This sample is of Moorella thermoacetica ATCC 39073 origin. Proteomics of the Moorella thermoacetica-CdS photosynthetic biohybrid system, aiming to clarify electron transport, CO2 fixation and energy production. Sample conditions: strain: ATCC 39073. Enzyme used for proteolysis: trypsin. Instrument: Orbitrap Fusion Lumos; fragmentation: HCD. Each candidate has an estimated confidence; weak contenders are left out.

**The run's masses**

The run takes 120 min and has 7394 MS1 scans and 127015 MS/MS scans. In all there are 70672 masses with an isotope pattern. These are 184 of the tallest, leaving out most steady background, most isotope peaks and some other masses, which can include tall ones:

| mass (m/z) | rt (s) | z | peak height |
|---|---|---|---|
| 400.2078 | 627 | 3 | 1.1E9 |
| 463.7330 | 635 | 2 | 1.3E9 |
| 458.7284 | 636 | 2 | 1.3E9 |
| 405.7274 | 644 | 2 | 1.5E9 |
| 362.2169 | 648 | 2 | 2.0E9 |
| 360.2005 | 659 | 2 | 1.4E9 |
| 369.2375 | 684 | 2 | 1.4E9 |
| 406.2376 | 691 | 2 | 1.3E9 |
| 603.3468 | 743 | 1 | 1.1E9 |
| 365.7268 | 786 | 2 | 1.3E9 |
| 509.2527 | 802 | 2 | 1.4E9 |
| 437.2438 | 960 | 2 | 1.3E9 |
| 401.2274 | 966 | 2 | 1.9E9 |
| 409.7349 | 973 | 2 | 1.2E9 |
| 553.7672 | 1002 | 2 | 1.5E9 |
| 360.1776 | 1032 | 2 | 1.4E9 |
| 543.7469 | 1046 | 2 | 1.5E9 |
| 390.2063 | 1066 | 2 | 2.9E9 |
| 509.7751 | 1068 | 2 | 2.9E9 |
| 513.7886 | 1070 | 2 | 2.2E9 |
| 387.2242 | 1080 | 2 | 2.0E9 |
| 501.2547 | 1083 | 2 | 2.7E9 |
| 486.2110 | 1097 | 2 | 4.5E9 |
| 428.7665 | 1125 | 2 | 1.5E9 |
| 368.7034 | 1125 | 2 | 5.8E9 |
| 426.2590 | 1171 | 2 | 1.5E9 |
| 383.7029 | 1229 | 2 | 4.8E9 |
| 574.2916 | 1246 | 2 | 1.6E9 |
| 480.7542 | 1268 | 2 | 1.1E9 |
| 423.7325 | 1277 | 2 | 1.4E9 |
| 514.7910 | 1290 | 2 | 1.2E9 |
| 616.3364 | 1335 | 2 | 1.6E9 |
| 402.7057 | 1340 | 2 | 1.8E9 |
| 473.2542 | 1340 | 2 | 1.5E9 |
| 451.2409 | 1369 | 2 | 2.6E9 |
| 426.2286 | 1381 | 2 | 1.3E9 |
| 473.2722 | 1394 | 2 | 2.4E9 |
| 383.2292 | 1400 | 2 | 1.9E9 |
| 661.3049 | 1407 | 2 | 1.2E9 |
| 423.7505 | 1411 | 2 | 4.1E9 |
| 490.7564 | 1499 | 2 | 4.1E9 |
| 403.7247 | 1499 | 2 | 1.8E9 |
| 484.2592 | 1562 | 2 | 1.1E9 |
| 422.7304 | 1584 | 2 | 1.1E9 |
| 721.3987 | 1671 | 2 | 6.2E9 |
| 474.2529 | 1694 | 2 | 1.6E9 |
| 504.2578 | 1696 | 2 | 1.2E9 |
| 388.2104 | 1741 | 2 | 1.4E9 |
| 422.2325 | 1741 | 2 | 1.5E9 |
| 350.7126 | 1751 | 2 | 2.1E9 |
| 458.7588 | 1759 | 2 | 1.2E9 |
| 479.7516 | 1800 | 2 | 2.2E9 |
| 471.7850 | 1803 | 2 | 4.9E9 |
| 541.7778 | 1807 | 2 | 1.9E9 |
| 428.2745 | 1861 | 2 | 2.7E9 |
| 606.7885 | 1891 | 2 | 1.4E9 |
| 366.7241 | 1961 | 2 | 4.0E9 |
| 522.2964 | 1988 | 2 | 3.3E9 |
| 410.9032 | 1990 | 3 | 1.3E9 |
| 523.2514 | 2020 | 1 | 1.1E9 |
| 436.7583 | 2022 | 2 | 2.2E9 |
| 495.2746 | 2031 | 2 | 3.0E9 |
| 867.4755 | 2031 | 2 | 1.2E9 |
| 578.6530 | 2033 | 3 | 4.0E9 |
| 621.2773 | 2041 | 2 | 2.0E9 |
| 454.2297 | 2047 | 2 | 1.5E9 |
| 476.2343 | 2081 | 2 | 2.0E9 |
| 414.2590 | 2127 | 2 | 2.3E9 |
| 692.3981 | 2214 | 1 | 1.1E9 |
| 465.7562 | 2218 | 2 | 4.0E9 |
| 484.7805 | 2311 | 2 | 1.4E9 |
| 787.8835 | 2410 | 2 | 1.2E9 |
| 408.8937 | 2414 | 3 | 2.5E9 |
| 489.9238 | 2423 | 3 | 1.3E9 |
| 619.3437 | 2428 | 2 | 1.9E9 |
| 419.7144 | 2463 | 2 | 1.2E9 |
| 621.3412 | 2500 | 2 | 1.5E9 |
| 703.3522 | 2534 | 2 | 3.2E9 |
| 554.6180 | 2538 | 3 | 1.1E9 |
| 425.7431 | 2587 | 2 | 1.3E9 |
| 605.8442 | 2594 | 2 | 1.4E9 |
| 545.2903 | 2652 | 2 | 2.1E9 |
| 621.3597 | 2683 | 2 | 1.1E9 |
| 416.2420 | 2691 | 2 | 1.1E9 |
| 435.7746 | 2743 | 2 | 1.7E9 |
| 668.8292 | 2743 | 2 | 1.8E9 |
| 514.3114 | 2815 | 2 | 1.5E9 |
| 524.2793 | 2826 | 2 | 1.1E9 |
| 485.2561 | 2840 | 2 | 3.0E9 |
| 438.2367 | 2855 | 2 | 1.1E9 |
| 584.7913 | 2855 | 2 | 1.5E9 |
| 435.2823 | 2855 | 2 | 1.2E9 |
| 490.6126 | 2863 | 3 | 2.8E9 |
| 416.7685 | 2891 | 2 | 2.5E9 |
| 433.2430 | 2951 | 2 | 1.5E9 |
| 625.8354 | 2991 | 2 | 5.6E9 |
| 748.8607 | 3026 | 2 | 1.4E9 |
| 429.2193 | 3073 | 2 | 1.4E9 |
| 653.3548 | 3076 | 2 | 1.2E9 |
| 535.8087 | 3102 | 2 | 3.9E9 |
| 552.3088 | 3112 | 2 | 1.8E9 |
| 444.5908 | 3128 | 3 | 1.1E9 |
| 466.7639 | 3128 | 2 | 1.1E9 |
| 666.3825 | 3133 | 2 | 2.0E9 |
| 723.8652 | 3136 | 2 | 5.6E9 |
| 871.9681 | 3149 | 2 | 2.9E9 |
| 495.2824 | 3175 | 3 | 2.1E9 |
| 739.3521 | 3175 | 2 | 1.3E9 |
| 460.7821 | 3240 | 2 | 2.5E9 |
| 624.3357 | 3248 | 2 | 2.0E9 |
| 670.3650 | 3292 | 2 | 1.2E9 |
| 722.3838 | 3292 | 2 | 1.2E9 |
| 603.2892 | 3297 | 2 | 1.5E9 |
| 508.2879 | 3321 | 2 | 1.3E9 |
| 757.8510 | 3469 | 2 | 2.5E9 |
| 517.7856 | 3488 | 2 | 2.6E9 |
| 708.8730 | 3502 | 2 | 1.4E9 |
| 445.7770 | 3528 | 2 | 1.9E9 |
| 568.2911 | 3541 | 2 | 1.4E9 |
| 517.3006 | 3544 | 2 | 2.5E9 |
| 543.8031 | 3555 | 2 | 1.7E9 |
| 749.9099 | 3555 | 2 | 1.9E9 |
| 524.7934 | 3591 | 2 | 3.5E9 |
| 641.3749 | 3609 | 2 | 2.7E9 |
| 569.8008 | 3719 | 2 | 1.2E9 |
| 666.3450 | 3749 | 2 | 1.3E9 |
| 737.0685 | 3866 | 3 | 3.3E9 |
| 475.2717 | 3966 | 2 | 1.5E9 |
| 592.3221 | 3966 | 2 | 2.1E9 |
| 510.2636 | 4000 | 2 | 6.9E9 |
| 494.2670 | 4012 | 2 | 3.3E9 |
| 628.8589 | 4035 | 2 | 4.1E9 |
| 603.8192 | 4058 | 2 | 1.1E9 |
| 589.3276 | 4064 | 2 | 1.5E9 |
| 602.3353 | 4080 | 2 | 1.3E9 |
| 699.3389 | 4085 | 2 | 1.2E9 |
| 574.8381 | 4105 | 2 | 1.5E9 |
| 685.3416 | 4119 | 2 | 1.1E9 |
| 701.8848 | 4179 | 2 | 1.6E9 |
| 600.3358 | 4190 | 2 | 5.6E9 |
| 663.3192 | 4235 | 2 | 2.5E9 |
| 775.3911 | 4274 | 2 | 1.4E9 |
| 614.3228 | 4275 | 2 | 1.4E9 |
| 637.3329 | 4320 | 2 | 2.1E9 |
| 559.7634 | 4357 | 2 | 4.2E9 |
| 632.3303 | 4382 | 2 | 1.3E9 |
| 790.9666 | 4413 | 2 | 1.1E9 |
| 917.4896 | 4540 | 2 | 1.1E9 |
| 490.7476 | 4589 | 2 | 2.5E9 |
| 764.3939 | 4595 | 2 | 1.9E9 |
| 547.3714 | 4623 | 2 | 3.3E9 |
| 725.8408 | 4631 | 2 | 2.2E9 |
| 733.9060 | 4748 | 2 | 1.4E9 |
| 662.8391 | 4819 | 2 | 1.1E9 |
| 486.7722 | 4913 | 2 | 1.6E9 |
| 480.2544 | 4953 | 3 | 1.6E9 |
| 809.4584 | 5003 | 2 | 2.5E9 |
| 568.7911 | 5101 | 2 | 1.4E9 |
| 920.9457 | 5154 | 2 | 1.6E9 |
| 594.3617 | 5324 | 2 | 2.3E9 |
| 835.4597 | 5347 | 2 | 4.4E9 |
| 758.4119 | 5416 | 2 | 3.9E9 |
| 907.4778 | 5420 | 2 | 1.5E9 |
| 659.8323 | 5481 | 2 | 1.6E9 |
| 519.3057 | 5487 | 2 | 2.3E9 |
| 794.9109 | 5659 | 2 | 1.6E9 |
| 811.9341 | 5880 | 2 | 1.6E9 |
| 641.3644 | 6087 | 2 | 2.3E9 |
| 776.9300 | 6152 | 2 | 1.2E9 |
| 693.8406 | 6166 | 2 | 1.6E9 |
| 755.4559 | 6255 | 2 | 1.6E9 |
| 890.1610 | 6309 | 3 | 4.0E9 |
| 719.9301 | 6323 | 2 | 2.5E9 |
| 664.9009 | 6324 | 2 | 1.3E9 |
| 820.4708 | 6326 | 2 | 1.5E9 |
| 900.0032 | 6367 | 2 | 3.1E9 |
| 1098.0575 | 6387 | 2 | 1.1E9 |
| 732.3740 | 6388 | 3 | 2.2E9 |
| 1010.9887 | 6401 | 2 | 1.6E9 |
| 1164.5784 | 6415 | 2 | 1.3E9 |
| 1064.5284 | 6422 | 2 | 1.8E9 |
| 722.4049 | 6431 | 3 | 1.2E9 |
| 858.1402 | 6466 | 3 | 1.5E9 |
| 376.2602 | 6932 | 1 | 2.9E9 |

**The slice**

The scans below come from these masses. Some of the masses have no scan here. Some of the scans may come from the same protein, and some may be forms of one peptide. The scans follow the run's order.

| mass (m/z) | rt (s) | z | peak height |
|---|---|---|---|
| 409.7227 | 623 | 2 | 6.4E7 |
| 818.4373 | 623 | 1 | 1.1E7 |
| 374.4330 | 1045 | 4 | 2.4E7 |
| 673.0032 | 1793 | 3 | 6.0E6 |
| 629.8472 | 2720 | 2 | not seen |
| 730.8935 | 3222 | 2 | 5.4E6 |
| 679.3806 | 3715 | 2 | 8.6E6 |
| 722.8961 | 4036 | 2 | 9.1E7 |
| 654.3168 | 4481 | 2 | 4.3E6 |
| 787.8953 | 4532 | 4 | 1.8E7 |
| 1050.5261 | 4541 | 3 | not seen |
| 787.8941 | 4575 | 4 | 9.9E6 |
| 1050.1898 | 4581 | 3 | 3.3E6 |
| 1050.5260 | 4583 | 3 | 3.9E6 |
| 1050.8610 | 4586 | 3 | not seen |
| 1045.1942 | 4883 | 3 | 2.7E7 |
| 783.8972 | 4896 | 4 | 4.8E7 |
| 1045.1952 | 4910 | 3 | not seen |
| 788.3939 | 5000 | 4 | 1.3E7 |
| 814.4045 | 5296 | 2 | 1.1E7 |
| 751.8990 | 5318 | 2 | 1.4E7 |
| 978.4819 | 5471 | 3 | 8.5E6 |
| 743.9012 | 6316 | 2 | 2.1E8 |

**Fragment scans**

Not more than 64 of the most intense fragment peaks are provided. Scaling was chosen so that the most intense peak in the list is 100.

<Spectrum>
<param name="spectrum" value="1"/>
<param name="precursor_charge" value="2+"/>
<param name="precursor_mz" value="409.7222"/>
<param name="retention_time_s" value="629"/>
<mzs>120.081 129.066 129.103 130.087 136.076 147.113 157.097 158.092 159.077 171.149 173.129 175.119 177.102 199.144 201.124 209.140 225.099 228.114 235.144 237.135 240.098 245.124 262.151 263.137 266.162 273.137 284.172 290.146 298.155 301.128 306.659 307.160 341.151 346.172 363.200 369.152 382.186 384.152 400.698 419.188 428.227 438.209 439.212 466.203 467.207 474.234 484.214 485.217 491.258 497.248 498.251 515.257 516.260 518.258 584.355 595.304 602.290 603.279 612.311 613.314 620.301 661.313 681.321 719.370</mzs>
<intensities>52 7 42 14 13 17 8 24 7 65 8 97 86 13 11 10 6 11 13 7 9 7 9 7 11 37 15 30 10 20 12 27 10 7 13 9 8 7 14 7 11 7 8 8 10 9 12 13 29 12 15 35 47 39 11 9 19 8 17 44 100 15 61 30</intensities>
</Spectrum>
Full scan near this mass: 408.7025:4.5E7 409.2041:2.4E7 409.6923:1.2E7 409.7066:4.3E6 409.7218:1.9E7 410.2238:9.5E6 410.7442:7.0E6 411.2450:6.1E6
Likeliest peptide: VVEQTSR
Confidence in the match: 99%
Source protein: ATP-dependent Clp protease proteolytic subunit (clpP, Q2RL31)
Fragment ions:
| m/z | ion |
|---|---|
| 158.092 | y1-17 |
| 171.149 | a2 |
| 175.119 | y1 |
| 199.144 | b2 |
| 245.124 | y2-17 |
| 262.151 | y2 |
| 346.172 | y3-17 |
| 363.200 | y3 |
| 474.234 | y4-17 |
| 491.258 | y4 |
| 602.290 | y5-18 |
| 603.279 | y5-17 |
| 620.301 | y5 |
| 719.370 | y6 |

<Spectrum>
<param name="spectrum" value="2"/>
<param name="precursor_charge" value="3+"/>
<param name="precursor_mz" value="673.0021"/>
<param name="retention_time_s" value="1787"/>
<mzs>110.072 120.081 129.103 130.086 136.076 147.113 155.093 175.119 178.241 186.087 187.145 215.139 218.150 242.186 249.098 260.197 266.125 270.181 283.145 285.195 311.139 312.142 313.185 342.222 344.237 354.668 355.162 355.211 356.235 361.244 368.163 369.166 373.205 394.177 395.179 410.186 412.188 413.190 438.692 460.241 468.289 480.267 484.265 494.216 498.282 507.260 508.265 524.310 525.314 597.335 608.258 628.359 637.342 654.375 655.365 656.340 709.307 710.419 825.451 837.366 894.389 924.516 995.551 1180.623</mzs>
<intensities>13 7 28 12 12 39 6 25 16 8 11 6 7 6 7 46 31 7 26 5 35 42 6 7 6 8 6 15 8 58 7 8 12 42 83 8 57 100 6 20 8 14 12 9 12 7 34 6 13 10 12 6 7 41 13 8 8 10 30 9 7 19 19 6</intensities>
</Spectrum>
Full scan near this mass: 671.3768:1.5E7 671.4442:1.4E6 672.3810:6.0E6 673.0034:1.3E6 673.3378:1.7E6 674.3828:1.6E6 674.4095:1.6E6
Likeliest peptide: HQPMGGTQGQAVDIEIHAK
Confidence in the match: 99%
Source protein: ATP-dependent Clp protease proteolytic subunit (clpP, Q2RL31)
Fragment ions:
| m/z | ion |
|---|---|
| 110.072 | imm. H |
| 129.103 | y1-18 |
| 130.086 | y1-17 |
| 147.113 | y1 |
| 218.150 | y2 |
| 249.098 | b2-17 |
| 266.125 | b2 |
| 355.162 | b7^2 |
| 355.211 | y3 |
| 410.186 | b8-18^2 |
| 438.692 | b9-18^2 |
| 468.289 | y4 |
| 494.216 | b4 |
| 498.282 | y9^2 |
| 597.335 | y5 |
| 608.258 | b6 |
| 709.307 | b7 |
| 710.419 | y6 |
| 825.451 | y7 |
| 837.366 | b8 |
| 894.389 | b9 |
| 924.516 | y8 |
| 995.551 | y9 |
| 1180.623 | y11 |

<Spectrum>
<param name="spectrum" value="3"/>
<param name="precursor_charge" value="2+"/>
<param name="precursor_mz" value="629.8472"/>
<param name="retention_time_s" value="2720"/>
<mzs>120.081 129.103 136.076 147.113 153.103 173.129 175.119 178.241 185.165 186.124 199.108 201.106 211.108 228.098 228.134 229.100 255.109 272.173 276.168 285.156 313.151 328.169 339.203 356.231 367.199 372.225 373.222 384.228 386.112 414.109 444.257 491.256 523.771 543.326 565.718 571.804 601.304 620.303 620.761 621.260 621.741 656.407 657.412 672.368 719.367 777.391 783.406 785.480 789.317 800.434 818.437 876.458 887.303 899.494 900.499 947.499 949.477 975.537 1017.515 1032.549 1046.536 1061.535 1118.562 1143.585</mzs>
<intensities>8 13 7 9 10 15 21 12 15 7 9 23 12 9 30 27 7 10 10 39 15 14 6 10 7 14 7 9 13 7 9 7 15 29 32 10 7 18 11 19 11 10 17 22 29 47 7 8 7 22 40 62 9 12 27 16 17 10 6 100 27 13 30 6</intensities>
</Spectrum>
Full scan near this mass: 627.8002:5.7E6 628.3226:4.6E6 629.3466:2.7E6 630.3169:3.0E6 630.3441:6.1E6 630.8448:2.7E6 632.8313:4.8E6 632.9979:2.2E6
Compared with scan 1, the neutral mass is about 440.25 Da heavier. The peaks in common include that scan's y1, y4, y5 and y6.
Likeliest peptide: LVPMVVEQTSR
Confidence in the match: 99%
Source protein: ATP-dependent Clp protease proteolytic subunit (clpP, Q2RL31)
Fragment ions:
| m/z | ion |
|---|---|
| 175.119 | y1 |
| 185.165 | a2 |
| 491.256 | y4 |
| 523.771 | y9^2 |
| 620.303 | y5 |
| 719.367 | y6 |
| 800.434 | y7-18 |
| 818.437 | y7 |
| 949.477 | y8 |
| 1046.536 | y9 |

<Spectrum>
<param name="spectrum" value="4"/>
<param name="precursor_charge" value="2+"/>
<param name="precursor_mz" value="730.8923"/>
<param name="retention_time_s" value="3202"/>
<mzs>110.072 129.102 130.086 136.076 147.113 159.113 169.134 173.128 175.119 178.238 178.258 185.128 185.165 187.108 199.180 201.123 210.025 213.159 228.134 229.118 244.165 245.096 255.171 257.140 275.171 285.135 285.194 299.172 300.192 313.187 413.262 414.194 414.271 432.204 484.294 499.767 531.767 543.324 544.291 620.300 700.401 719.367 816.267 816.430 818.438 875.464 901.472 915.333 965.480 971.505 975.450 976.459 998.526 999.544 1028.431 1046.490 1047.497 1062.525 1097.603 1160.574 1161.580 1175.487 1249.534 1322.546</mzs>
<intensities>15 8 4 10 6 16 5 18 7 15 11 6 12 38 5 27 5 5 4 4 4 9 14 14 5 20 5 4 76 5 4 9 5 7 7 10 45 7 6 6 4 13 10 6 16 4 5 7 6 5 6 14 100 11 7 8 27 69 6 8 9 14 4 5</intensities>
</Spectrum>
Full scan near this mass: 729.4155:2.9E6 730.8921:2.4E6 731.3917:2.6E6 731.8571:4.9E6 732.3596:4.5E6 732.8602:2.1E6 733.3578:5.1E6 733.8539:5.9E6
Against scan 3, this peptide measures about 202.09 Da heavier. Recurring here: that scan's y1, y5, y6 and y7.
Likeliest peptide: SVLVPM[Oxidation]VVEQTSR
Confidence in the match: 99%
Source protein: ATP-dependent Clp protease proteolytic subunit (clpP, Q2RL31)
Fragment ions:
| m/z | ion |
|---|---|
| 159.113 | a2 |
| 175.119 | y1 |
| 187.108 | b2 |
| 300.192 | b3 |
| 499.767 | y9-64^2 |
| 531.767 | y9^2 |
| 620.300 | y5 |
| 719.367 | y6 |
| 818.438 | y7 |
| 901.472 | y8-64 |
| 965.480 | y8 |
| 998.526 | y9-64 |
| 1062.525 | y9 |
| 1097.603 | y10-64 |

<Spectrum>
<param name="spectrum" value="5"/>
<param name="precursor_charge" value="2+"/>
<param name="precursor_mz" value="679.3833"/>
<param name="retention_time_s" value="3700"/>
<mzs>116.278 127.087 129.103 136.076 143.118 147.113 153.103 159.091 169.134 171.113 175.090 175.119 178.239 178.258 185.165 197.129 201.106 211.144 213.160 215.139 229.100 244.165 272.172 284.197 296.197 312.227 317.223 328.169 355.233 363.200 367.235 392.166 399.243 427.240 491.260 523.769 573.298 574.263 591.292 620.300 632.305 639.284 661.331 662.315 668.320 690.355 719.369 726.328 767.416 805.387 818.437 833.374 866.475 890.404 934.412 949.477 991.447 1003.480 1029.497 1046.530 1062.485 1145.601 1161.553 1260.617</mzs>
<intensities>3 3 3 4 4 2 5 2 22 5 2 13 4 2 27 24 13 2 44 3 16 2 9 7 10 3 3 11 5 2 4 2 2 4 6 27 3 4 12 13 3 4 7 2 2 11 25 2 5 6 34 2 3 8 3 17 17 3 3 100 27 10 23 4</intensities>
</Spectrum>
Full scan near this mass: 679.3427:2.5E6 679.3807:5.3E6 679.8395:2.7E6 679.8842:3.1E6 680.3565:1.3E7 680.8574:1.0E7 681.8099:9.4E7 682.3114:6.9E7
Against scan 3, this peptide measures about 99.07 Da heavier. Recurring here: scan 3's y1, y4, y5, y6, y7, y8, y9 and y9^2.
Likeliest peptide: VLVPMVVEQTSR
Confidence in the match: 99%
Source protein: ATP-dependent Clp protease proteolytic subunit (clpP, Q2RL31)
Fragment ions:
| m/z | ion |
|---|---|
| 169.134 | internal VP-28 |
| 175.119 | y1 |
| 185.165 | a2 |
| 197.129 | internal VP |
| 201.106 | internal PM-28 |
| 213.160 | b2 |
| 229.100 | internal PM |
| 312.227 | b3 |
| 328.169 | internal VPM |
| 363.200 | y3 |
| 427.240 | internal VPMV |
| 491.260 | y4 |
| 523.769 | y9^2 |
| 573.298 | y10^2 |
| 620.300 | y5 |
| 719.369 | y6 |
| 818.437 | y7 |
| 949.477 | y8 |
| 1029.497 | y9-17 |
| 1046.530 | y9 |
| 1145.601 | y10 |

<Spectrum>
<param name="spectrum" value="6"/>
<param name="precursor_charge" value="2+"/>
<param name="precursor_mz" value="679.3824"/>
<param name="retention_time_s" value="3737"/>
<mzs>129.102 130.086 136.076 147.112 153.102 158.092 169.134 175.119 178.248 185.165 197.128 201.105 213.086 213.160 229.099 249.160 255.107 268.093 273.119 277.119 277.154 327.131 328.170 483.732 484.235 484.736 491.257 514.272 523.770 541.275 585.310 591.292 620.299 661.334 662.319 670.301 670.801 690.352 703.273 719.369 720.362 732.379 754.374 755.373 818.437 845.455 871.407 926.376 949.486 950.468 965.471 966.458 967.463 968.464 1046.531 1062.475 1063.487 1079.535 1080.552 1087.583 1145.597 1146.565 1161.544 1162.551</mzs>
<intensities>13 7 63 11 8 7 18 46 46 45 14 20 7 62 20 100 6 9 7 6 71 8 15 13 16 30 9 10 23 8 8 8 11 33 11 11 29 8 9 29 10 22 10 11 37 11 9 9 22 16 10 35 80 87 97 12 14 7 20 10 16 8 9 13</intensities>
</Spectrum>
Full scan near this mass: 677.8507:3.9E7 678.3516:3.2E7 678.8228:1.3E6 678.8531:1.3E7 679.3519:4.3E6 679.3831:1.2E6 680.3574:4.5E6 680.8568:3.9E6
The same precursor as scan 5. Recurring here: that scan's y4, y5, y6, y7, y8, y9, y9^2 and y10.
Likeliest peptide: VLVPMVVEQTSR
Confidence in the match: 99%
Source protein: ATP-dependent Clp protease proteolytic subunit (clpP, Q2RL31)
Fragment ions:
| m/z | ion |
|---|---|
| 158.092 | y1-17 |
| 175.119 | y1 |
| 185.165 | a2 |
| 213.160 | b2 |
| 328.170 | internal VPM |
| 491.257 | y4 |
| 523.770 | y9^2 |
| 620.299 | y5 |
| 719.369 | y6 |
| 818.437 | y7 |
| 949.486 | y8 |
| 1046.531 | y9 |
| 1145.597 | y10 |

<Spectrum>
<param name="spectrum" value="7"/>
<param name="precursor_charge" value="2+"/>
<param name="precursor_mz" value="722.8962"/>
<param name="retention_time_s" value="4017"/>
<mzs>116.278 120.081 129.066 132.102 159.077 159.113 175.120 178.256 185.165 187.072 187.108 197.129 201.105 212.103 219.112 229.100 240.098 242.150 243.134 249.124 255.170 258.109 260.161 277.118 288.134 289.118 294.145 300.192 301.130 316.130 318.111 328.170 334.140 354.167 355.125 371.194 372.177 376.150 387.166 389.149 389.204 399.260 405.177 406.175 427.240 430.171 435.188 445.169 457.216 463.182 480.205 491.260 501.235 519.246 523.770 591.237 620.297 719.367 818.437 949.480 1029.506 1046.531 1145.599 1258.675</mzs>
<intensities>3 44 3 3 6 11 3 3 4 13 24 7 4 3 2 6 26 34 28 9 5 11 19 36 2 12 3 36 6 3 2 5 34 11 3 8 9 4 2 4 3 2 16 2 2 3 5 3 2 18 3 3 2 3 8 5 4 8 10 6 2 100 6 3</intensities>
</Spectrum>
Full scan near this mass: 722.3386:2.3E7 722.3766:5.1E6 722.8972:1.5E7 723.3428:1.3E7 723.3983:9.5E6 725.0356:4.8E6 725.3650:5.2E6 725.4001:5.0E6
Compared with scan 4, the neutral mass is about 15.99 Da lighter. Shared peaks include scan 4's b2, b3, y1, y5, y6 and y7. Moved by the same mass, divided by the ion's charge: that scan's y8 to 949.480, y9 to 1046.531, y9^2 to 523.770.
Likeliest peptide: SVLVPMVVEQTSR
Confidence in the match: 99%
Source protein: ATP-dependent Clp protease proteolytic subunit (clpP, Q2RL31)
Fragment ions:
| m/z | ion |
|---|---|
| 159.113 | a2 |
| 175.120 | y1 |
| 187.108 | b2 |
| 300.192 | b3 |
| 328.170 | internal VPM |
| 399.260 | b4 |
| 427.240 | internal VPMV |
| 491.260 | y4 |
| 523.770 | y9^2 |
| 620.297 | y5 |
| 719.367 | y6 |
| 818.437 | y7 |
| 949.480 | y8 |
| 1029.506 | y9-17 |
| 1046.531 | y9 |
| 1145.599 | y10 |
| 1258.675 | y11 |

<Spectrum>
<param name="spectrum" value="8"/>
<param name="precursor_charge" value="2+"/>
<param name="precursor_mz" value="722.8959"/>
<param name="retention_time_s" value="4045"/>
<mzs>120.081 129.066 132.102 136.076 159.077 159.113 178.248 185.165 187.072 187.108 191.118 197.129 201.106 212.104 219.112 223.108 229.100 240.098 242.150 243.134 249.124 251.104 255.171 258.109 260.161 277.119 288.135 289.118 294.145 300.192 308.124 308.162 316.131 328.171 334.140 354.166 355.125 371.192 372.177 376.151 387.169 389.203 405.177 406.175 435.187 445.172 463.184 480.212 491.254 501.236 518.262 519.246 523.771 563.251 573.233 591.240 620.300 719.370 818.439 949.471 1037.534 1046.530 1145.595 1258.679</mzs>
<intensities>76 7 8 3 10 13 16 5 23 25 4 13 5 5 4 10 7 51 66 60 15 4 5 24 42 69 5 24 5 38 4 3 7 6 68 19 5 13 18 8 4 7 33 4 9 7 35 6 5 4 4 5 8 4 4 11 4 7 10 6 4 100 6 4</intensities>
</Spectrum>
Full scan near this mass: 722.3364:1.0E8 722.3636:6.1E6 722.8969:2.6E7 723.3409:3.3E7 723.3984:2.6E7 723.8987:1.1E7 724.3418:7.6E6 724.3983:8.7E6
Same precursor as scan 7 and at about the same time. The peaks in common include scan 7's y5, y6, y7, y8, y9, y9^2, y10 and y11.
Likeliest peptide: SVLVPMVVEQTSR
Confidence in the match: 99%
Source protein: ATP-dependent Clp protease proteolytic subunit (clpP, Q2RL31)
Fragment ions:
| m/z | ion |
|---|---|
| 159.113 | a2 |
| 187.108 | b2 |
| 300.192 | b3 |
| 328.171 | internal VPM |
| 491.254 | y4 |
| 523.771 | y9^2 |
| 620.300 | y5 |
| 719.370 | y6 |
| 818.439 | y7 |
| 949.471 | y8 |
| 1046.530 | y9 |
| 1145.595 | y10 |
| 1258.679 | y11 |

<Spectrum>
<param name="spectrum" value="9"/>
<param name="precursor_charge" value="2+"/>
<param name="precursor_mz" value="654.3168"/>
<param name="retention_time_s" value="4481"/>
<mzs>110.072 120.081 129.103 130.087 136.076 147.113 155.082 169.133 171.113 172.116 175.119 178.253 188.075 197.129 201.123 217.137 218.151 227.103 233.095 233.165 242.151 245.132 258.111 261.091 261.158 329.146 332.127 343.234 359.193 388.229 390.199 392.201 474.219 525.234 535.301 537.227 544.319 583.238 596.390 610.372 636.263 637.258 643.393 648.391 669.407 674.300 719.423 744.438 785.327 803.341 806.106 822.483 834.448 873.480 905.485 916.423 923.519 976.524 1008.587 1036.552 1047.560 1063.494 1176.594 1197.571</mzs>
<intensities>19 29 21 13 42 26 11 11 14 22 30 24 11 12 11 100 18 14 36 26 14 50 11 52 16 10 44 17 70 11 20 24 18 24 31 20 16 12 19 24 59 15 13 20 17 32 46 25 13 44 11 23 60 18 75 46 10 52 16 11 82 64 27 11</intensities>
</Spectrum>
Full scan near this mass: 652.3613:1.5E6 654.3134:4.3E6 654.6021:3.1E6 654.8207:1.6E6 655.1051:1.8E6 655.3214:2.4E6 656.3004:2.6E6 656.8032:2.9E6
Likeliest peptide: MLFLEAEDPDK
Confidence in the match: 99%
Source protein: ATP-dependent Clp protease proteolytic subunit (clpP, Q2RL31)
Fragment ions:
| m/z | ion |
|---|---|
| 120.081 | imm. F |
| 129.103 | y1-18 |
| 130.087 | y1-17 |
| 147.113 | y1 |
| 217.137 | a2 |
| 245.132 | b2 |
| 359.193 | y3 |
| 392.201 | b3 |
| 474.219 | y4 |
| 674.300 | y6 |
| 785.327 | y7-18 |
| 803.341 | y7 |
| 916.423 | y8 |
| 1063.494 | y9 |

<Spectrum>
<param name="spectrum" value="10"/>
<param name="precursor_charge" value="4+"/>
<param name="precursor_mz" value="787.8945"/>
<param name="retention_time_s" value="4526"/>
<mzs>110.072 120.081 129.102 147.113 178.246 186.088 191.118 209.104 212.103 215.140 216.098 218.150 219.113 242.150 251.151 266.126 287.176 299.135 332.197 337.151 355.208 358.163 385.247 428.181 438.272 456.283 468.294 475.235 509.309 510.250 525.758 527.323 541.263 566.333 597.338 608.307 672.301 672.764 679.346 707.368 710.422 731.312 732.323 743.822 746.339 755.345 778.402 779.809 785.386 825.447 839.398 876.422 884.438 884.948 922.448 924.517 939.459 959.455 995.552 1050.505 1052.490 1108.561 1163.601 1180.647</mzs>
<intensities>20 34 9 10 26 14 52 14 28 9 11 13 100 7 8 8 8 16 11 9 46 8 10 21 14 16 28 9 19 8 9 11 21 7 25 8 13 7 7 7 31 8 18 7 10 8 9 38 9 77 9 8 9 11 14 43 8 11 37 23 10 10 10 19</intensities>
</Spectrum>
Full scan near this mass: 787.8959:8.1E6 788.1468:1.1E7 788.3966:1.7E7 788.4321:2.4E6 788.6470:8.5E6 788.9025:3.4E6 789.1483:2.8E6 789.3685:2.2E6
Compared with scan 2, the neutral mass is about 1131.56 Da heavier. The peaks in common include that scan's y2, y3, y4, y5, y6, y7, y8 and y9.
Likeliest peptide: FALPNSEIMIHQPM[Oxidation]GGTQGQAVDIEIHAK
Confidence in the match: 80%
Other candidates: FALPNSEIM[Oxidation]IHQPMGGTQGQAVDIEIHAK, 10%
These differ only in where the modification sits.
Source protein: ATP-dependent Clp protease proteolytic subunit (clpP, Q2RL31)
Fragment ions under the best match:
| m/z | ion |
|---|---|
| 110.072 | imm. H |
| 120.081 | imm. F |
| 129.102 | y1-18 |
| 147.113 | y1 |
| 186.088 | internal QG |
| 191.118 | a2 |
| 209.104 | internal HA |
| 212.103 | internal PN |
| 216.098 | internal GGT |
| 218.150 | y2 |
| 219.113 | b2 |
| 251.151 | internal IH |
| 266.126 | internal HQ |
| 299.135 | internal PNS |
| 332.197 | b3 |
| 355.208 | y3 |
| 358.163 | internal DIE |
| 428.181 | internal PNSE |
| 468.294 | y4 |
| 510.250 | internal MIHQ |
| 541.263 | internal PNSEI |
| 597.338 | y5 |
| 672.301 | internal PNSEIM |
| 710.422 | y6 |
| 825.447 | y7 |
| 884.438 | y17^2 |
| 924.517 | y8 |
| 939.459 | y18-18^2 |
| 995.552 | y9 |
| 1163.601 | y11-17 |

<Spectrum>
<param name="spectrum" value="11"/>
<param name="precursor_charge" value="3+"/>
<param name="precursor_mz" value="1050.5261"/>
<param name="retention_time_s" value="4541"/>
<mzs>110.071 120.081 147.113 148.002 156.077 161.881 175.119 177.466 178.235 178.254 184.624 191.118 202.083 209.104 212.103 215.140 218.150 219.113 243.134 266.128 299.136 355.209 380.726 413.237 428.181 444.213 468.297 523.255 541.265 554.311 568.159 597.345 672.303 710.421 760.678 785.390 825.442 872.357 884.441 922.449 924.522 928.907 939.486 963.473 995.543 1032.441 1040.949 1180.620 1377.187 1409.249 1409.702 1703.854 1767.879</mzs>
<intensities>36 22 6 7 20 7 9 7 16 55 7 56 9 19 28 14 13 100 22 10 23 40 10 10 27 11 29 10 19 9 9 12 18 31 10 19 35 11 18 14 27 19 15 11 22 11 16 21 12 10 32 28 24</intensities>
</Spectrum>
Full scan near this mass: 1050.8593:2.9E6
Likeliest peptide: FALPNSEIMIHQPM[Oxidation]GGTQGQAVDIEIHAK isolated at M+1
Confidence in the match: 85%
Source protein: ATP-dependent Clp protease proteolytic subunit (clpP, Q2RL31)
Fragment ions:
| m/z | ion |
|---|---|
| 110.071 | imm. H |
| 120.081 | imm. F |
| 147.113 | y1 |
| 191.118 | a2 |
| 202.083 | internal NS |
| 209.104 | internal HA |
| 212.103 | internal PN |
| 215.140 | internal EI-28 |
| 218.150 | y2 |
| 219.113 | b2 |
| 243.134 | internal EI |
| 299.136 | internal PNS |
| 355.209 | y3 |
| 428.181 | internal PNSE |
| 444.213 | internal NSEI |
| 468.297 | y4 |
| 541.265 | internal PNSEI |
| 597.345 | y5 |
| 672.303 | internal PNSEIM |
| 710.421 | y6 |
| 825.442 | y7 |
| 884.441 | y17^2 |
| 924.522 | y8 |
| 995.543 | y9 |
| 1180.620 | y11 |
| 1767.879 | y17 |

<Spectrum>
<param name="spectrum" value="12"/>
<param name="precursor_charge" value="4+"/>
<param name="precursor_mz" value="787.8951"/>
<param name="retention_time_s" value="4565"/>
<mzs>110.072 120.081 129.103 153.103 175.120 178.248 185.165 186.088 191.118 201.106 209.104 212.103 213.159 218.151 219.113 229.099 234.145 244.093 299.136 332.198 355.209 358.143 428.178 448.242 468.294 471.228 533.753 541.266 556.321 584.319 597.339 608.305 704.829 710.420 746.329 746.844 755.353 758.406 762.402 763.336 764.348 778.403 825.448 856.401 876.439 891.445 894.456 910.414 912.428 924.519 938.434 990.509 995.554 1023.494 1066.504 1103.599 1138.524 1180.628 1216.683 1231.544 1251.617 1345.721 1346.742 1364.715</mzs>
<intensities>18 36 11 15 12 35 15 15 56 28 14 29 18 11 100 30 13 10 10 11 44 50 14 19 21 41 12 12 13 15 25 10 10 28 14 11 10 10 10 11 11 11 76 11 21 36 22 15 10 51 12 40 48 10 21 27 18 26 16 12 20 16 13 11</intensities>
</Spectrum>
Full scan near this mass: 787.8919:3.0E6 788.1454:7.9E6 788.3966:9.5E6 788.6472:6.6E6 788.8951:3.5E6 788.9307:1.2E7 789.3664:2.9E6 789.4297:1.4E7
Relative to scan 2, this peptide measures about 1131.57 Da heavier. The peaks in common include that scan's y3, y4, y5, y6, y7, y8, y9 and y11.
Likeliest peptide: FALPNSEIM[Oxidation]IHQPMGGTQGQAVDIEIHAK
Confidence in the match: 85%
Source protein: ATP-dependent Clp protease proteolytic subunit (clpP, Q2RL31)
Fragment ions:
| m/z | ion |
|---|---|
| 110.072 | imm. H |
| 120.081 | imm. F |
| 129.103 | y1-18 |
| 186.088 | internal QG |
| 191.118 | a2 |
| 201.106 | b2-18 |
| 209.104 | internal HA |
| 212.103 | internal PN |
| 218.151 | y2 |
| 219.113 | b2 |
| 229.099 | internal PM |
| 299.136 | internal PNS |
| 332.198 | b3 |
| 355.209 | y3 |
| 428.178 | internal PNSE |
| 468.294 | y4 |
| 541.266 | internal PNSEI |
| 597.339 | y5 |
| 710.420 | y6 |
| 762.402 | y15^2 |
| 825.448 | y7 |
| 876.439 | y17^2 |
| 912.428 | b17-17^2 |
| 924.519 | y8 |
| 995.554 | y9 |
| 1180.628 | y11 |
| 1251.617 | b11-18 |

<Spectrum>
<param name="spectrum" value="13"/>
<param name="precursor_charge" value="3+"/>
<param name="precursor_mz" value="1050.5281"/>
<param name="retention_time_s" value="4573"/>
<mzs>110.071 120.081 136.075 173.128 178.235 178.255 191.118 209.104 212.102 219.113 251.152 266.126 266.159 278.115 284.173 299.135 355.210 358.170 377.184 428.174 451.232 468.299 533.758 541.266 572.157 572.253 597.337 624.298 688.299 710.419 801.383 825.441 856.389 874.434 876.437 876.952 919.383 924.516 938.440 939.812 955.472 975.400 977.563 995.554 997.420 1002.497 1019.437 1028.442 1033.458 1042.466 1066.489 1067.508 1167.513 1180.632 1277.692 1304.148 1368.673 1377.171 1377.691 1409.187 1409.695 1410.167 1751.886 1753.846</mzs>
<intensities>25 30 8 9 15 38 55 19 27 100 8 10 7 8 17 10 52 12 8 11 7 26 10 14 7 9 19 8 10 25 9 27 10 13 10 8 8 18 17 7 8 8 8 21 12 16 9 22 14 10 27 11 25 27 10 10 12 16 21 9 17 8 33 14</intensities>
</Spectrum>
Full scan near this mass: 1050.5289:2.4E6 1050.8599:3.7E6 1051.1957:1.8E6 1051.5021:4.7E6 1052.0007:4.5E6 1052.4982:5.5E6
Likeliest peptide: FALPNSEIM[Oxidation]IHQPMGGTQGQAVDIEIHAK isolated at M+1
Confidence in the match: 85%
Source protein: ATP-dependent Clp protease proteolytic subunit (clpP, Q2RL31)
Fragment ions:
| m/z | ion |
|---|---|
| 110.071 | imm. H |
| 120.081 | imm. F |
| 191.118 | a2 |
| 209.104 | internal HA |
| 212.102 | internal PN |
| 219.113 | b2 |
| 251.152 | internal IH |
| 266.126 | internal HQ |
| 299.135 | internal PNS |
| 355.210 | y3 |
| 451.232 | internal EIHA |
| 468.299 | y4 |
| 541.266 | internal PNSEI |
| 572.253 | internal PMGGTQ |
| 597.337 | y5 |
| 688.299 | internal PNSEIM[Oxidation] |
| 710.419 | y6 |
| 825.441 | y7 |
| 876.437 | y17^2 |
| 924.516 | y8 |
| 995.554 | y9 |
| 1180.632 | y11 |
| 1409.187 | y26^2 |
| 1409.695 | y26^2 isotope |
| 1751.886 | y17 |

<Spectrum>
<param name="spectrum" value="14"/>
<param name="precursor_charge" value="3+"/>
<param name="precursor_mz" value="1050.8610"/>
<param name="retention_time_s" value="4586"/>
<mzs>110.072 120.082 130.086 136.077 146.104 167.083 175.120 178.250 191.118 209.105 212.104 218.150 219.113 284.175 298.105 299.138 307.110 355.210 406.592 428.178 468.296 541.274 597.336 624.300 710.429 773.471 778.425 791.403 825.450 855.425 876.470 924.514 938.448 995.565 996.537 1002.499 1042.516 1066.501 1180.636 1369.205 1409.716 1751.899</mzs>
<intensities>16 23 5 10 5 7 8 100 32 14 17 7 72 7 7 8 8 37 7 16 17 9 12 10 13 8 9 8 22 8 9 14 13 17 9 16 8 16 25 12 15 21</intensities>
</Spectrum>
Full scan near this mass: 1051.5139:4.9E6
Likeliest peptide: FALPNSEIM[Oxidation]IHQPMGGTQGQAVDIEIHAK isolated at M+2
Confidence in the match: 75%
Other candidates: FALPNSEIMIHQPM[Oxidation]GGTQGQAVDIEIHAK isolated at M+2, 15%
These differ only in where the modification sits.
Source protein: ATP-dependent Clp protease proteolytic subunit (clpP, Q2RL31)
Fragment ions under the best match:
| m/z | ion |
|---|---|
| 110.072 | imm. H |
| 120.082 | imm. F |
| 130.086 | y1-17 |
| 191.118 | a2 |
| 209.105 | internal HA |
| 212.104 | internal PN |
| 218.150 | y2 |
| 219.113 | b2 |
| 299.138 | internal PNS |
| 355.210 | y3 |
| 428.178 | internal PNSE |
| 468.296 | y4 |
| 597.336 | y5 |
| 710.429 | y6 |
| 825.450 | y7 |
| 855.425 | b8-17 |
| 924.514 | y8 |
| 995.565 | y9 |
| 1180.636 | y11 |
| 1409.716 | y13 |
| 1751.899 | y17 |

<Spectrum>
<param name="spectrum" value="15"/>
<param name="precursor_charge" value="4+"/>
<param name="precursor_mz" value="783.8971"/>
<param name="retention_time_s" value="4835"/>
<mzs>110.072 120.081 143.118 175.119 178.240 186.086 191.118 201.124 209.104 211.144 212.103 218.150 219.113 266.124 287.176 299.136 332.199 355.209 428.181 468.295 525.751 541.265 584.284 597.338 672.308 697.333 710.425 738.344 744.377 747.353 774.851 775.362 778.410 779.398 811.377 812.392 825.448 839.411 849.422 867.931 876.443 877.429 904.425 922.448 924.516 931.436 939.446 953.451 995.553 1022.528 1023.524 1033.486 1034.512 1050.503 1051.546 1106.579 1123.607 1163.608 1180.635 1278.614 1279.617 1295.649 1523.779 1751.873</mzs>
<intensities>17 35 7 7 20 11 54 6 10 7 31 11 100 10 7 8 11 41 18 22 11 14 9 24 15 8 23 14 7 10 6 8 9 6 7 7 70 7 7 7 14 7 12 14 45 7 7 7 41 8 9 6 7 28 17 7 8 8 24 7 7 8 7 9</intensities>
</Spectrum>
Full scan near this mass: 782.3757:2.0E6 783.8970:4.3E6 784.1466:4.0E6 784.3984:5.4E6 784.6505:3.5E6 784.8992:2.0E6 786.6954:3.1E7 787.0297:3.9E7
Compared with scan 12, the neutral mass is about 15.99 Da lighter. Shared peaks include that scan's y4, y5, y6, y7, y8, y9, y11 and y17^2.
Likeliest peptide: FALPNSEIMIHQPMGGTQGQAVDIEIHAK
Confidence in the match: 99%
Source protein: ATP-dependent Clp protease proteolytic subunit (clpP, Q2RL31)
Fragment ions:
| m/z | ion |
|---|---|
| 110.072 | imm. H |
| 120.081 | imm. F |
| 186.086 | internal QG |
| 191.118 | a2 |
| 201.124 | y2-17 |
| 209.104 | internal HA |
| 211.144 | internal LP |
| 212.103 | internal PN |
| 218.150 | y2 |
| 219.113 | b2 |
| 266.124 | internal HQ |
| 299.136 | internal PNS |
| 332.199 | b3 |
| 355.209 | y3 |
| 428.181 | internal PNSE |
| 468.295 | y4 |
| 541.265 | internal PNSEI |
| 597.338 | y5 |
| 672.308 | internal PNSEIM |
| 710.425 | y6 |
| 779.398 | precursor-18^4 |
| 825.448 | y7 |
| 867.931 | y17-17^2 |
| 876.443 | y17^2 |
| 904.425 | b17-17^2 |
| 924.516 | y8 |
| 995.553 | y9 |
| 1106.579 | y10-17 |
| 1123.607 | y10 |
| 1163.608 | y11-17 |
| 1180.635 | y11 |
| 1295.649 | y24^2 |
| 1523.779 | y15 |
| 1751.873 | y17 |

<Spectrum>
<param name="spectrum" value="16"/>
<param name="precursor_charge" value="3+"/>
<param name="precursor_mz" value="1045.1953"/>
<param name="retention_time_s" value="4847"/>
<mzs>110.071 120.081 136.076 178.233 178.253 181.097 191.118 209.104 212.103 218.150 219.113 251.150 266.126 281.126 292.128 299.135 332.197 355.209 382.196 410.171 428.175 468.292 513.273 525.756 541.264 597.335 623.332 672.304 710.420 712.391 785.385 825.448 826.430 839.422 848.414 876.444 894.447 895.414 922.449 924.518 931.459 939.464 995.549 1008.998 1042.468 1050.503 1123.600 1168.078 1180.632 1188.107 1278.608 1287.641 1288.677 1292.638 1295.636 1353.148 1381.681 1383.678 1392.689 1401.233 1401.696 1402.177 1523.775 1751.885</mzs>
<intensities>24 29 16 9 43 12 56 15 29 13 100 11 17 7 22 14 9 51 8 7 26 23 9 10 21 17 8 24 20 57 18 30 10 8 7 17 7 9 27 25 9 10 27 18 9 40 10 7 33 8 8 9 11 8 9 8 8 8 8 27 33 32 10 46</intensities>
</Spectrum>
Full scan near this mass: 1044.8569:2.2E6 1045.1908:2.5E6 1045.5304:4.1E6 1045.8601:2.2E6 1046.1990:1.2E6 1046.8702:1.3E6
Likeliest peptide: FALPNSEIMIHQPMGGTQGQAVDIEIHAK isolated at M+1
Confidence in the match: 90%
Other candidates: FALPN[Deamidated]SEIMIHQPMGGTQGQAVDIEIHAK, 5%
The 1 Da shift has two readings: isotope or deamidation.
Source protein: ATP-dependent Clp protease proteolytic subunit (clpP, Q2RL31)
Fragment ions under the best match:
| m/z | ion |
|---|---|
| 110.071 | imm. H |
| 120.081 | imm. F |
| 191.118 | a2 |
| 209.104 | internal HA |
| 212.103 | internal PN |
| 218.150 | y2 |
| 219.113 | b2 |
| 251.150 | internal IH |
| 266.126 | internal HQ |
| 281.126 | internal PNS-18 |
| 299.135 | internal PNS |
| 332.197 | b3 |
| 355.209 | y3 |
| 428.175 | internal PNSE |
| 468.292 | y4 |
| 541.264 | internal PNSEI |
| 597.335 | y5 |
| 672.304 | internal PNSEIM |
| 710.420 | y6 |
| 825.448 | y7 |
| 876.444 | y17^2 |
| 924.518 | y8 |
| 931.459 | y18-18^2 |
| 995.549 | y9 |
| 1008.998 | y19^2 |
| 1123.600 | y10 |
| 1180.632 | y11 |
| 1295.636 | y24^2 |
| 1381.681 | b12 |
| 1523.775 | y15 |
| 1751.885 | y17 |

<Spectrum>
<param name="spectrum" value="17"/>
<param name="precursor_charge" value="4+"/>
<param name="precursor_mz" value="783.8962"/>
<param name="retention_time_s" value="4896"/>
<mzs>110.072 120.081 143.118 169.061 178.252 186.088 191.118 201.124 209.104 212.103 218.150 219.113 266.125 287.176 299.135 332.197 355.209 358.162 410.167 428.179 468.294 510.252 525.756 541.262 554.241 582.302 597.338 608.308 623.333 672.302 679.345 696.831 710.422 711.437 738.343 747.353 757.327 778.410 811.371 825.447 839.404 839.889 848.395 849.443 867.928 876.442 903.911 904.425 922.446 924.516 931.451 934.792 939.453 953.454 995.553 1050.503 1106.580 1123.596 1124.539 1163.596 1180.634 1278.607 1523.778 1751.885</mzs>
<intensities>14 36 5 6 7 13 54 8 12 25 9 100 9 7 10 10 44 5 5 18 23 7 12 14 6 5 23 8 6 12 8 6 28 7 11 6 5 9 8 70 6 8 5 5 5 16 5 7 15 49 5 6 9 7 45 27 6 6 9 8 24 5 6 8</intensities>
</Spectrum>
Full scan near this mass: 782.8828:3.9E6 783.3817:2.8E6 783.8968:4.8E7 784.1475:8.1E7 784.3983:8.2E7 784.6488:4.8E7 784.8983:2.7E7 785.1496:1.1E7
The same precursor as scan 15. Shared peaks include that scan's y6, y7, y8, y9, y11, y15, y17 and y17^2.
Likeliest peptide: FALPNSEIMIHQPMGGTQGQAVDIEIHAK
Confidence in the match: 99%
Source protein: ATP-dependent Clp protease proteolytic subunit (clpP, Q2RL31)
Fragment ions:
| m/z | ion |
|---|---|
| 110.072 | imm. H |
| 120.081 | imm. F |
| 186.088 | internal QG |
| 191.118 | a2 |
| 201.124 | y2-17 |
| 209.104 | internal HA |
| 212.103 | internal PN |
| 218.150 | y2 |
| 219.113 | b2 |
| 266.125 | internal HQ |
| 299.135 | internal PNS |
| 332.197 | b3 |
| 355.209 | y3 |
| 358.162 | internal DIE |
| 428.179 | internal PNSE |
| 468.294 | y4 |
| 510.252 | internal MIHQ |
| 541.262 | internal PNSEI |
| 582.302 | y11-17^2 |
| 597.338 | y5 |
| 672.302 | internal PNSEIM |
| 710.422 | y6 |
| 825.447 | y7 |
| 867.928 | y17-17^2 |
| 876.442 | y17^2 |
| 904.425 | b17-17^2 |
| 924.516 | y8 |
| 995.553 | y9 |
| 1106.580 | y10-17 |
| 1180.634 | y11 |
| 1523.778 | y15 |
| 1751.885 | y17 |

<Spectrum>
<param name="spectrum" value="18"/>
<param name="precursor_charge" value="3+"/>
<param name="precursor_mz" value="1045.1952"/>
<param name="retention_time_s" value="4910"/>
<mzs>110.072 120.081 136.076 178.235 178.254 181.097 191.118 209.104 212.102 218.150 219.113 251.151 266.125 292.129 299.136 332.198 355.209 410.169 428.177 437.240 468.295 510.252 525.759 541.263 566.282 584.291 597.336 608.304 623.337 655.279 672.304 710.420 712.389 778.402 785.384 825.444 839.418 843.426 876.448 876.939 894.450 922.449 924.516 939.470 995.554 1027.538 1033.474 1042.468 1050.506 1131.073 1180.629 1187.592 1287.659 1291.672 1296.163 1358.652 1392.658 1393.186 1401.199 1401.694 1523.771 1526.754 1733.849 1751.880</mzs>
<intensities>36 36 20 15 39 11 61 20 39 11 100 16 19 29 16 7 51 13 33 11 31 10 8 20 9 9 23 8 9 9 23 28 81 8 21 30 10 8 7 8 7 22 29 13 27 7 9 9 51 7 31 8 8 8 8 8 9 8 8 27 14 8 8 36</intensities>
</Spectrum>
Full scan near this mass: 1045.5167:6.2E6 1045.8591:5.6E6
Likeliest peptide: FALPNSEIMIHQPMGGTQGQAVDIEIHAK isolated at M+1
Confidence in the match: 95%
Source protein: ATP-dependent Clp protease proteolytic subunit (clpP, Q2RL31)
Fragment ions:
| m/z | ion |
|---|---|
| 110.072 | imm. H |
| 120.081 | imm. F |
| 191.118 | a2 |
| 209.104 | internal HA |
| 212.102 | internal PN |
| 218.150 | y2 |
| 219.113 | b2 |
| 251.151 | internal IH |
| 266.125 | internal HQ |
| 299.136 | internal PNS |
| 332.198 | b3 |
| 355.209 | y3 |
| 428.177 | internal PNSE |
| 468.295 | y4 |
| 510.252 | internal MIHQ |
| 541.263 | internal PNSEI |
| 597.336 | y5 |
| 672.304 | internal PNSEIM |
| 710.420 | y6 |
| 825.444 | y7 |
| 876.448 | y17^2 |
| 924.516 | y8 |
| 995.554 | y9 |
| 1131.073 | y21^2 |
| 1180.629 | y11 |
| 1187.592 | y22^2 |
| 1291.672 | y12-17 |
| 1392.658 | y26-17^2 |
| 1401.199 | y26^2 |
| 1401.694 | y26^2 isotope |
| 1523.771 | y15 |
| 1733.849 | y17-18 |
| 1751.880 | y17 |

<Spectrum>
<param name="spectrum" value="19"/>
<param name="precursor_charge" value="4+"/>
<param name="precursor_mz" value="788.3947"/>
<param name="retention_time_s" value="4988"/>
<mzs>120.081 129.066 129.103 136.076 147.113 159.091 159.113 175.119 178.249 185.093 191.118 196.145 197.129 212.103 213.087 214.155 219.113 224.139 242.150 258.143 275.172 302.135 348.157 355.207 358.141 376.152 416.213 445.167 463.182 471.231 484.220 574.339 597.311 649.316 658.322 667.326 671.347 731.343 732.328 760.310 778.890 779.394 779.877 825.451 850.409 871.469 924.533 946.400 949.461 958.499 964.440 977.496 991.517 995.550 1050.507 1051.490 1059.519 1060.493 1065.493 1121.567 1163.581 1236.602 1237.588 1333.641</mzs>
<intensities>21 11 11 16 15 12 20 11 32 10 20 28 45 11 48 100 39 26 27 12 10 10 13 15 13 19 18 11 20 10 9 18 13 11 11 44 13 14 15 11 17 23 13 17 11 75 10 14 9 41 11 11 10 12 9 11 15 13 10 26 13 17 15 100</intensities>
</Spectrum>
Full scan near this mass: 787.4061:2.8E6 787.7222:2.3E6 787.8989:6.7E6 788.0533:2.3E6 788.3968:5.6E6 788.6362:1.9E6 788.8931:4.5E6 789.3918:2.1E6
Likeliest peptide: FALPNSEIMIHQPM[Oxidation]GGTQGQAVDIEIHAK isolated at M+2
Confidence in the match: 25%
Other candidates: FALPNSEIM[Oxidation]IHQPMGGTQGQAVDIEIHAK isolated at M+2, 25%; FALPN[Deamidated]SEIM[Oxidation]IHQPMGGTQGQAVDIEIHAK isolated at M+1, 5%
Source protein: ATP-dependent Clp protease proteolytic subunit (clpP, Q2RL31), if the peptide is right
Fragment ions under the best match:
| m/z | ion |
|---|---|
| 120.081 | imm. F |
| 129.103 | y1-18 |
| 147.113 | y1 |
| 191.118 | a2 |
| 219.113 | b2 |
| 355.207 | y3 |
| 825.451 | y7 |
| 924.533 | y8 |
| 977.496 | y27^3 |
| 995.550 | y9 |
| 1236.602 | b11-17 |

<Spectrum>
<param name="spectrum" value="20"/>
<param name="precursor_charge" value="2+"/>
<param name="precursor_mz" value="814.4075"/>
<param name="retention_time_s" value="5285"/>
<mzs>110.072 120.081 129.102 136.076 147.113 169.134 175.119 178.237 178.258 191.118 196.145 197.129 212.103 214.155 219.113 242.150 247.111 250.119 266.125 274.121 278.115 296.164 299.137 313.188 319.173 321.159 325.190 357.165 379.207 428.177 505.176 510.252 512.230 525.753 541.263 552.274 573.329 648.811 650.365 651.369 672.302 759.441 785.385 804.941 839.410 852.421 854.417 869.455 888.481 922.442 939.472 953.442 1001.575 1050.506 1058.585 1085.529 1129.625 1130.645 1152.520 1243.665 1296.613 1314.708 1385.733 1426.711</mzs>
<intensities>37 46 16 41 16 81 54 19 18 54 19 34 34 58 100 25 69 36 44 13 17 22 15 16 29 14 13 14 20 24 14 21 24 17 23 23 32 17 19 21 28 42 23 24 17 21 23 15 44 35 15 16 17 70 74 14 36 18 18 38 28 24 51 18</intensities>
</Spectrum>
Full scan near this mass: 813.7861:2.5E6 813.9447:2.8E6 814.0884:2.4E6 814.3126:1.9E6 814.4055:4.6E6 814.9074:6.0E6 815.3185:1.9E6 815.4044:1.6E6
Likeliest peptide: FALPNSEIMIHQPM
Confidence in the match: 65%
Source protein: ATP-dependent Clp protease proteolytic subunit (clpP, Q2RL31), if the peptide is right
Fragment ions:
| m/z | ion |
|---|---|
| 110.072 | imm. H |
| 120.081 | imm. F |
| 191.118 | a2 |
| 219.113 | b2 |
| 247.111 | y2 |
| 299.137 | internal PNS |
| 325.190 | internal LPN |
| 379.207 | internal IHQ |
| 428.177 | internal PNSE |
| 510.252 | internal MIHQ |
| 512.230 | y4 |
| 541.263 | internal PNSEI |
| 648.811 | y11^2 |
| 672.302 | internal PNSEIM |
| 852.421 | y7-17 |
| 1085.529 | y9 |
| 1296.613 | y11 |

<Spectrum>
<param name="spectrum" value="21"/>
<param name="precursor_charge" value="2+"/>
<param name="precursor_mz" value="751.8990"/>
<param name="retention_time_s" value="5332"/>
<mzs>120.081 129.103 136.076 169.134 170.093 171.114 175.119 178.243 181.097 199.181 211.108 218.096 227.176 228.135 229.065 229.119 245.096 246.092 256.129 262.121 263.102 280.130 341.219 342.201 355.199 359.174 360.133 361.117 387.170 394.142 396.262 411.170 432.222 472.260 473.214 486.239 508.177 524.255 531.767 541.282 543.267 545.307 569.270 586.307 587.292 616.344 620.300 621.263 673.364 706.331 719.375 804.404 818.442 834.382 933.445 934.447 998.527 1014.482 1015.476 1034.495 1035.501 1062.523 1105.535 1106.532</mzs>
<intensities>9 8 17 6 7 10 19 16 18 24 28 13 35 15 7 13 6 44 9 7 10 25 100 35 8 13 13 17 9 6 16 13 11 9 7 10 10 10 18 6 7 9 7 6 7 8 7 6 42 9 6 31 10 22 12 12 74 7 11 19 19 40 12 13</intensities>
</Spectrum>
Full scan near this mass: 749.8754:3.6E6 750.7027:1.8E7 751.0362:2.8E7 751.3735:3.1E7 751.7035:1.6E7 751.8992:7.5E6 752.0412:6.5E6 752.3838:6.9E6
Compared with scan 4, this peptide measures about 42.01 Da heavier. The peaks in common include scan 4's y1, y5, y6, y7, y9 and y9^2. Shifted by that mass: scan 4's b2 to 229.119, b3 to 342.201.
Likeliest peptide: [Acetyl]-SVLVPM[Oxidation]VVEQTSR
Confidence in the match: 99%
Source protein: ATP-dependent Clp protease proteolytic subunit (clpP, Q2RL31)
Fragment ions:
| m/z | ion |
|---|---|
| 175.119 | y1 |
| 211.108 | b2-18 |
| 229.119 | b2 |
| 342.201 | b3 |
| 531.767 | y9^2 |
| 620.300 | y5 |
| 719.375 | y6 |
| 818.442 | y7 |
| 998.527 | y9-64 |
| 1062.523 | y9 |
Probably mixed in: MPSAVGYQPTLATEMGALQER [z=3] - b4 387.170, y3 432.222, b5 486.239, y4 545.307, y5 616.344, y6 673.364, y7 804.404, b8 834.382, y8 933.445, y9 1034.495, y10 1105.535

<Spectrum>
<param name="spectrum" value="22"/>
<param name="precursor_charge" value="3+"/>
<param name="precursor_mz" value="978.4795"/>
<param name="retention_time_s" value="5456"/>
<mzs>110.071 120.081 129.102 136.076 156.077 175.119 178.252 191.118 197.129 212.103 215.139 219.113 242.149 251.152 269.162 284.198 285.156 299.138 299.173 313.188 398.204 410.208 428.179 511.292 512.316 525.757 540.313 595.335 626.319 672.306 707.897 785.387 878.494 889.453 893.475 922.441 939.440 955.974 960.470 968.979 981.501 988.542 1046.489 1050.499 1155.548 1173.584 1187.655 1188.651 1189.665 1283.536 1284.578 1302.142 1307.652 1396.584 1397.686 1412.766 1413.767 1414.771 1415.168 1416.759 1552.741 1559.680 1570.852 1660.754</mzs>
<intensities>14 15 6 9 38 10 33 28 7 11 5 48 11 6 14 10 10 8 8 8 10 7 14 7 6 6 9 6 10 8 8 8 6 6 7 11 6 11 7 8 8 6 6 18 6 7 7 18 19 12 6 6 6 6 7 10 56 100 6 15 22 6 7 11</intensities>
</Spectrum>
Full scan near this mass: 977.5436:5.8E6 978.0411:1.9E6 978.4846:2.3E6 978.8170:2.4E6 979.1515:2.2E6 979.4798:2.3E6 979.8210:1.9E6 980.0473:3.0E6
Compared with scan 17, the neutral mass is about 199.14 Da lighter. The peaks in common include scan 17's b2. Shifted by that mass: scan 17's y4 to 269.162 (y2 here), y5 to 398.204 (y3 here), y6 to 511.292 (y4 here), y7 to 626.319 (y5 here), y11 to 981.501 (y9 here).
Likeliest peptide: FALPNSEIMIHQPMGGTQGQAVDIEIH
Confidence in the match: 90%
Source protein: ATP-dependent Clp protease proteolytic subunit (clpP, Q2RL31)
Fragment ions:
| m/z | ion |
|---|---|
| 110.071 | imm. H |
| 120.081 | imm. F |
| 156.077 | y1 |
| 191.118 | a2 |
| 219.113 | b2 |
| 251.152 | y2-18 |
| 269.162 | y2 |
| 299.138 | internal PNS |
| 299.173 | internal QAV |
| 398.204 | y3 |
| 428.179 | internal PNSE |
| 511.292 | y4 |
| 626.319 | y5 |
| 672.306 | internal PNSEIM |
| 981.501 | y9 |
| 1552.741 | y15 |

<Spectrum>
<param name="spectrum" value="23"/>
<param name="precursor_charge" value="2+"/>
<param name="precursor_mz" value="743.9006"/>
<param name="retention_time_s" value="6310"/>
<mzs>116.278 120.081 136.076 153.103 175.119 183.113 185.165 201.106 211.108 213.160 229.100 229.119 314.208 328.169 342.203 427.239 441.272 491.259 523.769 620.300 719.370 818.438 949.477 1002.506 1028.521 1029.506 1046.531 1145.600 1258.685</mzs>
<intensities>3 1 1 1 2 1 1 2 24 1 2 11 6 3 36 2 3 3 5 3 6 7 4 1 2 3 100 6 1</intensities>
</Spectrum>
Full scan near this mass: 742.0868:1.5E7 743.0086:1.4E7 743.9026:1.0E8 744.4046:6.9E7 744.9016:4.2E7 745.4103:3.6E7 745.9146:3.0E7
Against scan 21, this peptide measures about 16.00 Da lighter. Shared peaks include scan 21's b2, b3, y1, y5, y6 and y7. Shifted by that mass, divided by the ion's charge: scan 21's y9 to 1046.531, y9^2 to 523.769.
Likeliest peptide: [Acetyl]-SVLVPMVVEQTSR
Confidence in the match: 99%
Source protein: ATP-dependent Clp protease proteolytic subunit (clpP, Q2RL31)
Fragment ions:
| m/z | ion |
|---|---|
| 175.119 | y1 |
| 185.165 | internal VL-28 |
| 201.106 | internal PM-28 |
| 211.108 | b2-18 |
| 213.160 | internal VL |
| 229.100 | internal PM |
| 229.119 | b2 |
| 314.208 | a3 |
| 328.169 | internal VPM |
| 342.203 | b3 |
| 427.239 | internal VPMV |
| 441.272 | b4 |
| 491.259 | y4 |
| 523.769 | y9^2 |
| 620.300 | y5 |
| 719.370 | y6 |
| 818.438 | y7 |
| 949.477 | y8 |
| 1028.521 | y9-18 |
| 1029.506 | y9-17 |
| 1046.531 | y9 |
| 1145.600 | y10 |
| 1258.685 | y11 |

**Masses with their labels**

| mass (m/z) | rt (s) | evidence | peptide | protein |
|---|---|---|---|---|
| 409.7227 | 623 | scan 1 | VVEQTSR | clpP |
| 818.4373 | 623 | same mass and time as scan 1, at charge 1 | VVEQTSR | clpP |
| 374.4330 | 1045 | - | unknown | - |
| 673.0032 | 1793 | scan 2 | HQPMGGTQGQAVDIEIHAK | clpP |
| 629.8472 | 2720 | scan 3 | LVPMVVEQTSR | clpP |
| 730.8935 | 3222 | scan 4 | SVLVPM[Oxidation]VVEQTSR | clpP |
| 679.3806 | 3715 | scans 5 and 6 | VLVPMVVEQTSR | clpP |
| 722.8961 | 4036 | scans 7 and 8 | SVLVPMVVEQTSR | clpP |
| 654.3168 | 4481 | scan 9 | MLFLEAEDPDK | clpP |
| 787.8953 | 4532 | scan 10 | FALPNSEIMIHQPM[Oxidation]GGTQGQAVDIEIHAK (site uncertain) | clpP |
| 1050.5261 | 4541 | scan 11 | FALPNSEIMIHQPM[Oxidation]GGTQGQAVDIEIHAK isolated at M+1 | clpP |
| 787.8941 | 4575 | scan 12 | FALPNSEIM[Oxidation]IHQPMGGTQGQAVDIEIHAK | clpP |
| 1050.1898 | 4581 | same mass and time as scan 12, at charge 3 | FALPNSEIM[Oxidation]IHQPMGGTQGQAVDIEIHAK | clpP |
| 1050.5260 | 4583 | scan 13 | FALPNSEIM[Oxidation]IHQPMGGTQGQAVDIEIHAK isolated at M+1 | clpP |
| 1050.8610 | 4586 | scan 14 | FALPNSEIM[Oxidation]IHQPMGGTQGQAVDIEIHAK isolated at M+2 (site uncertain) | clpP |
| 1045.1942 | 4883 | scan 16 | FALPNSEIMIHQPMGGTQGQAVDIEIHAK isolated at M+1 | clpP |
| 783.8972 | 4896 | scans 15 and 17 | FALPNSEIMIHQPMGGTQGQAVDIEIHAK | clpP |
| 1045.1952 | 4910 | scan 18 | FALPNSEIMIHQPMGGTQGQAVDIEIHAK isolated at M+1 | clpP |
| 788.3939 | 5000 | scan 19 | FALPNSEIMIHQPM[Oxidation]GGTQGQAVDIEIHAK isolated at M+2 (only a guess) | clpP, if the peptide is right |
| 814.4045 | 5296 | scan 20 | FALPNSEIMIHQPM (uncertain) | clpP, if the peptide is right |
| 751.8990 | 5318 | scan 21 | [Acetyl]-SVLVPM[Oxidation]VVEQTSR | clpP |
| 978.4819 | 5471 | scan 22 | FALPNSEIMIHQPMGGTQGQAVDIEIH | clpP |
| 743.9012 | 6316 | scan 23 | [Acetyl]-SVLVPMVVEQTSR | clpP |

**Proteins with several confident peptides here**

- Scans 1, 2, 3, 4, 5, 6, 7, 8, 9, 10, 11, 12, 13, 14, 15, 16, 17, 18, 21, 22 and 23: 8 peptides of ATP-dependent Clp protease proteolytic subunit (clpP, Q2RL31). These scans cover residues 2-14, 49-59 and 114-142 of its 199 residues. Scans 19 and 20 may belong here too.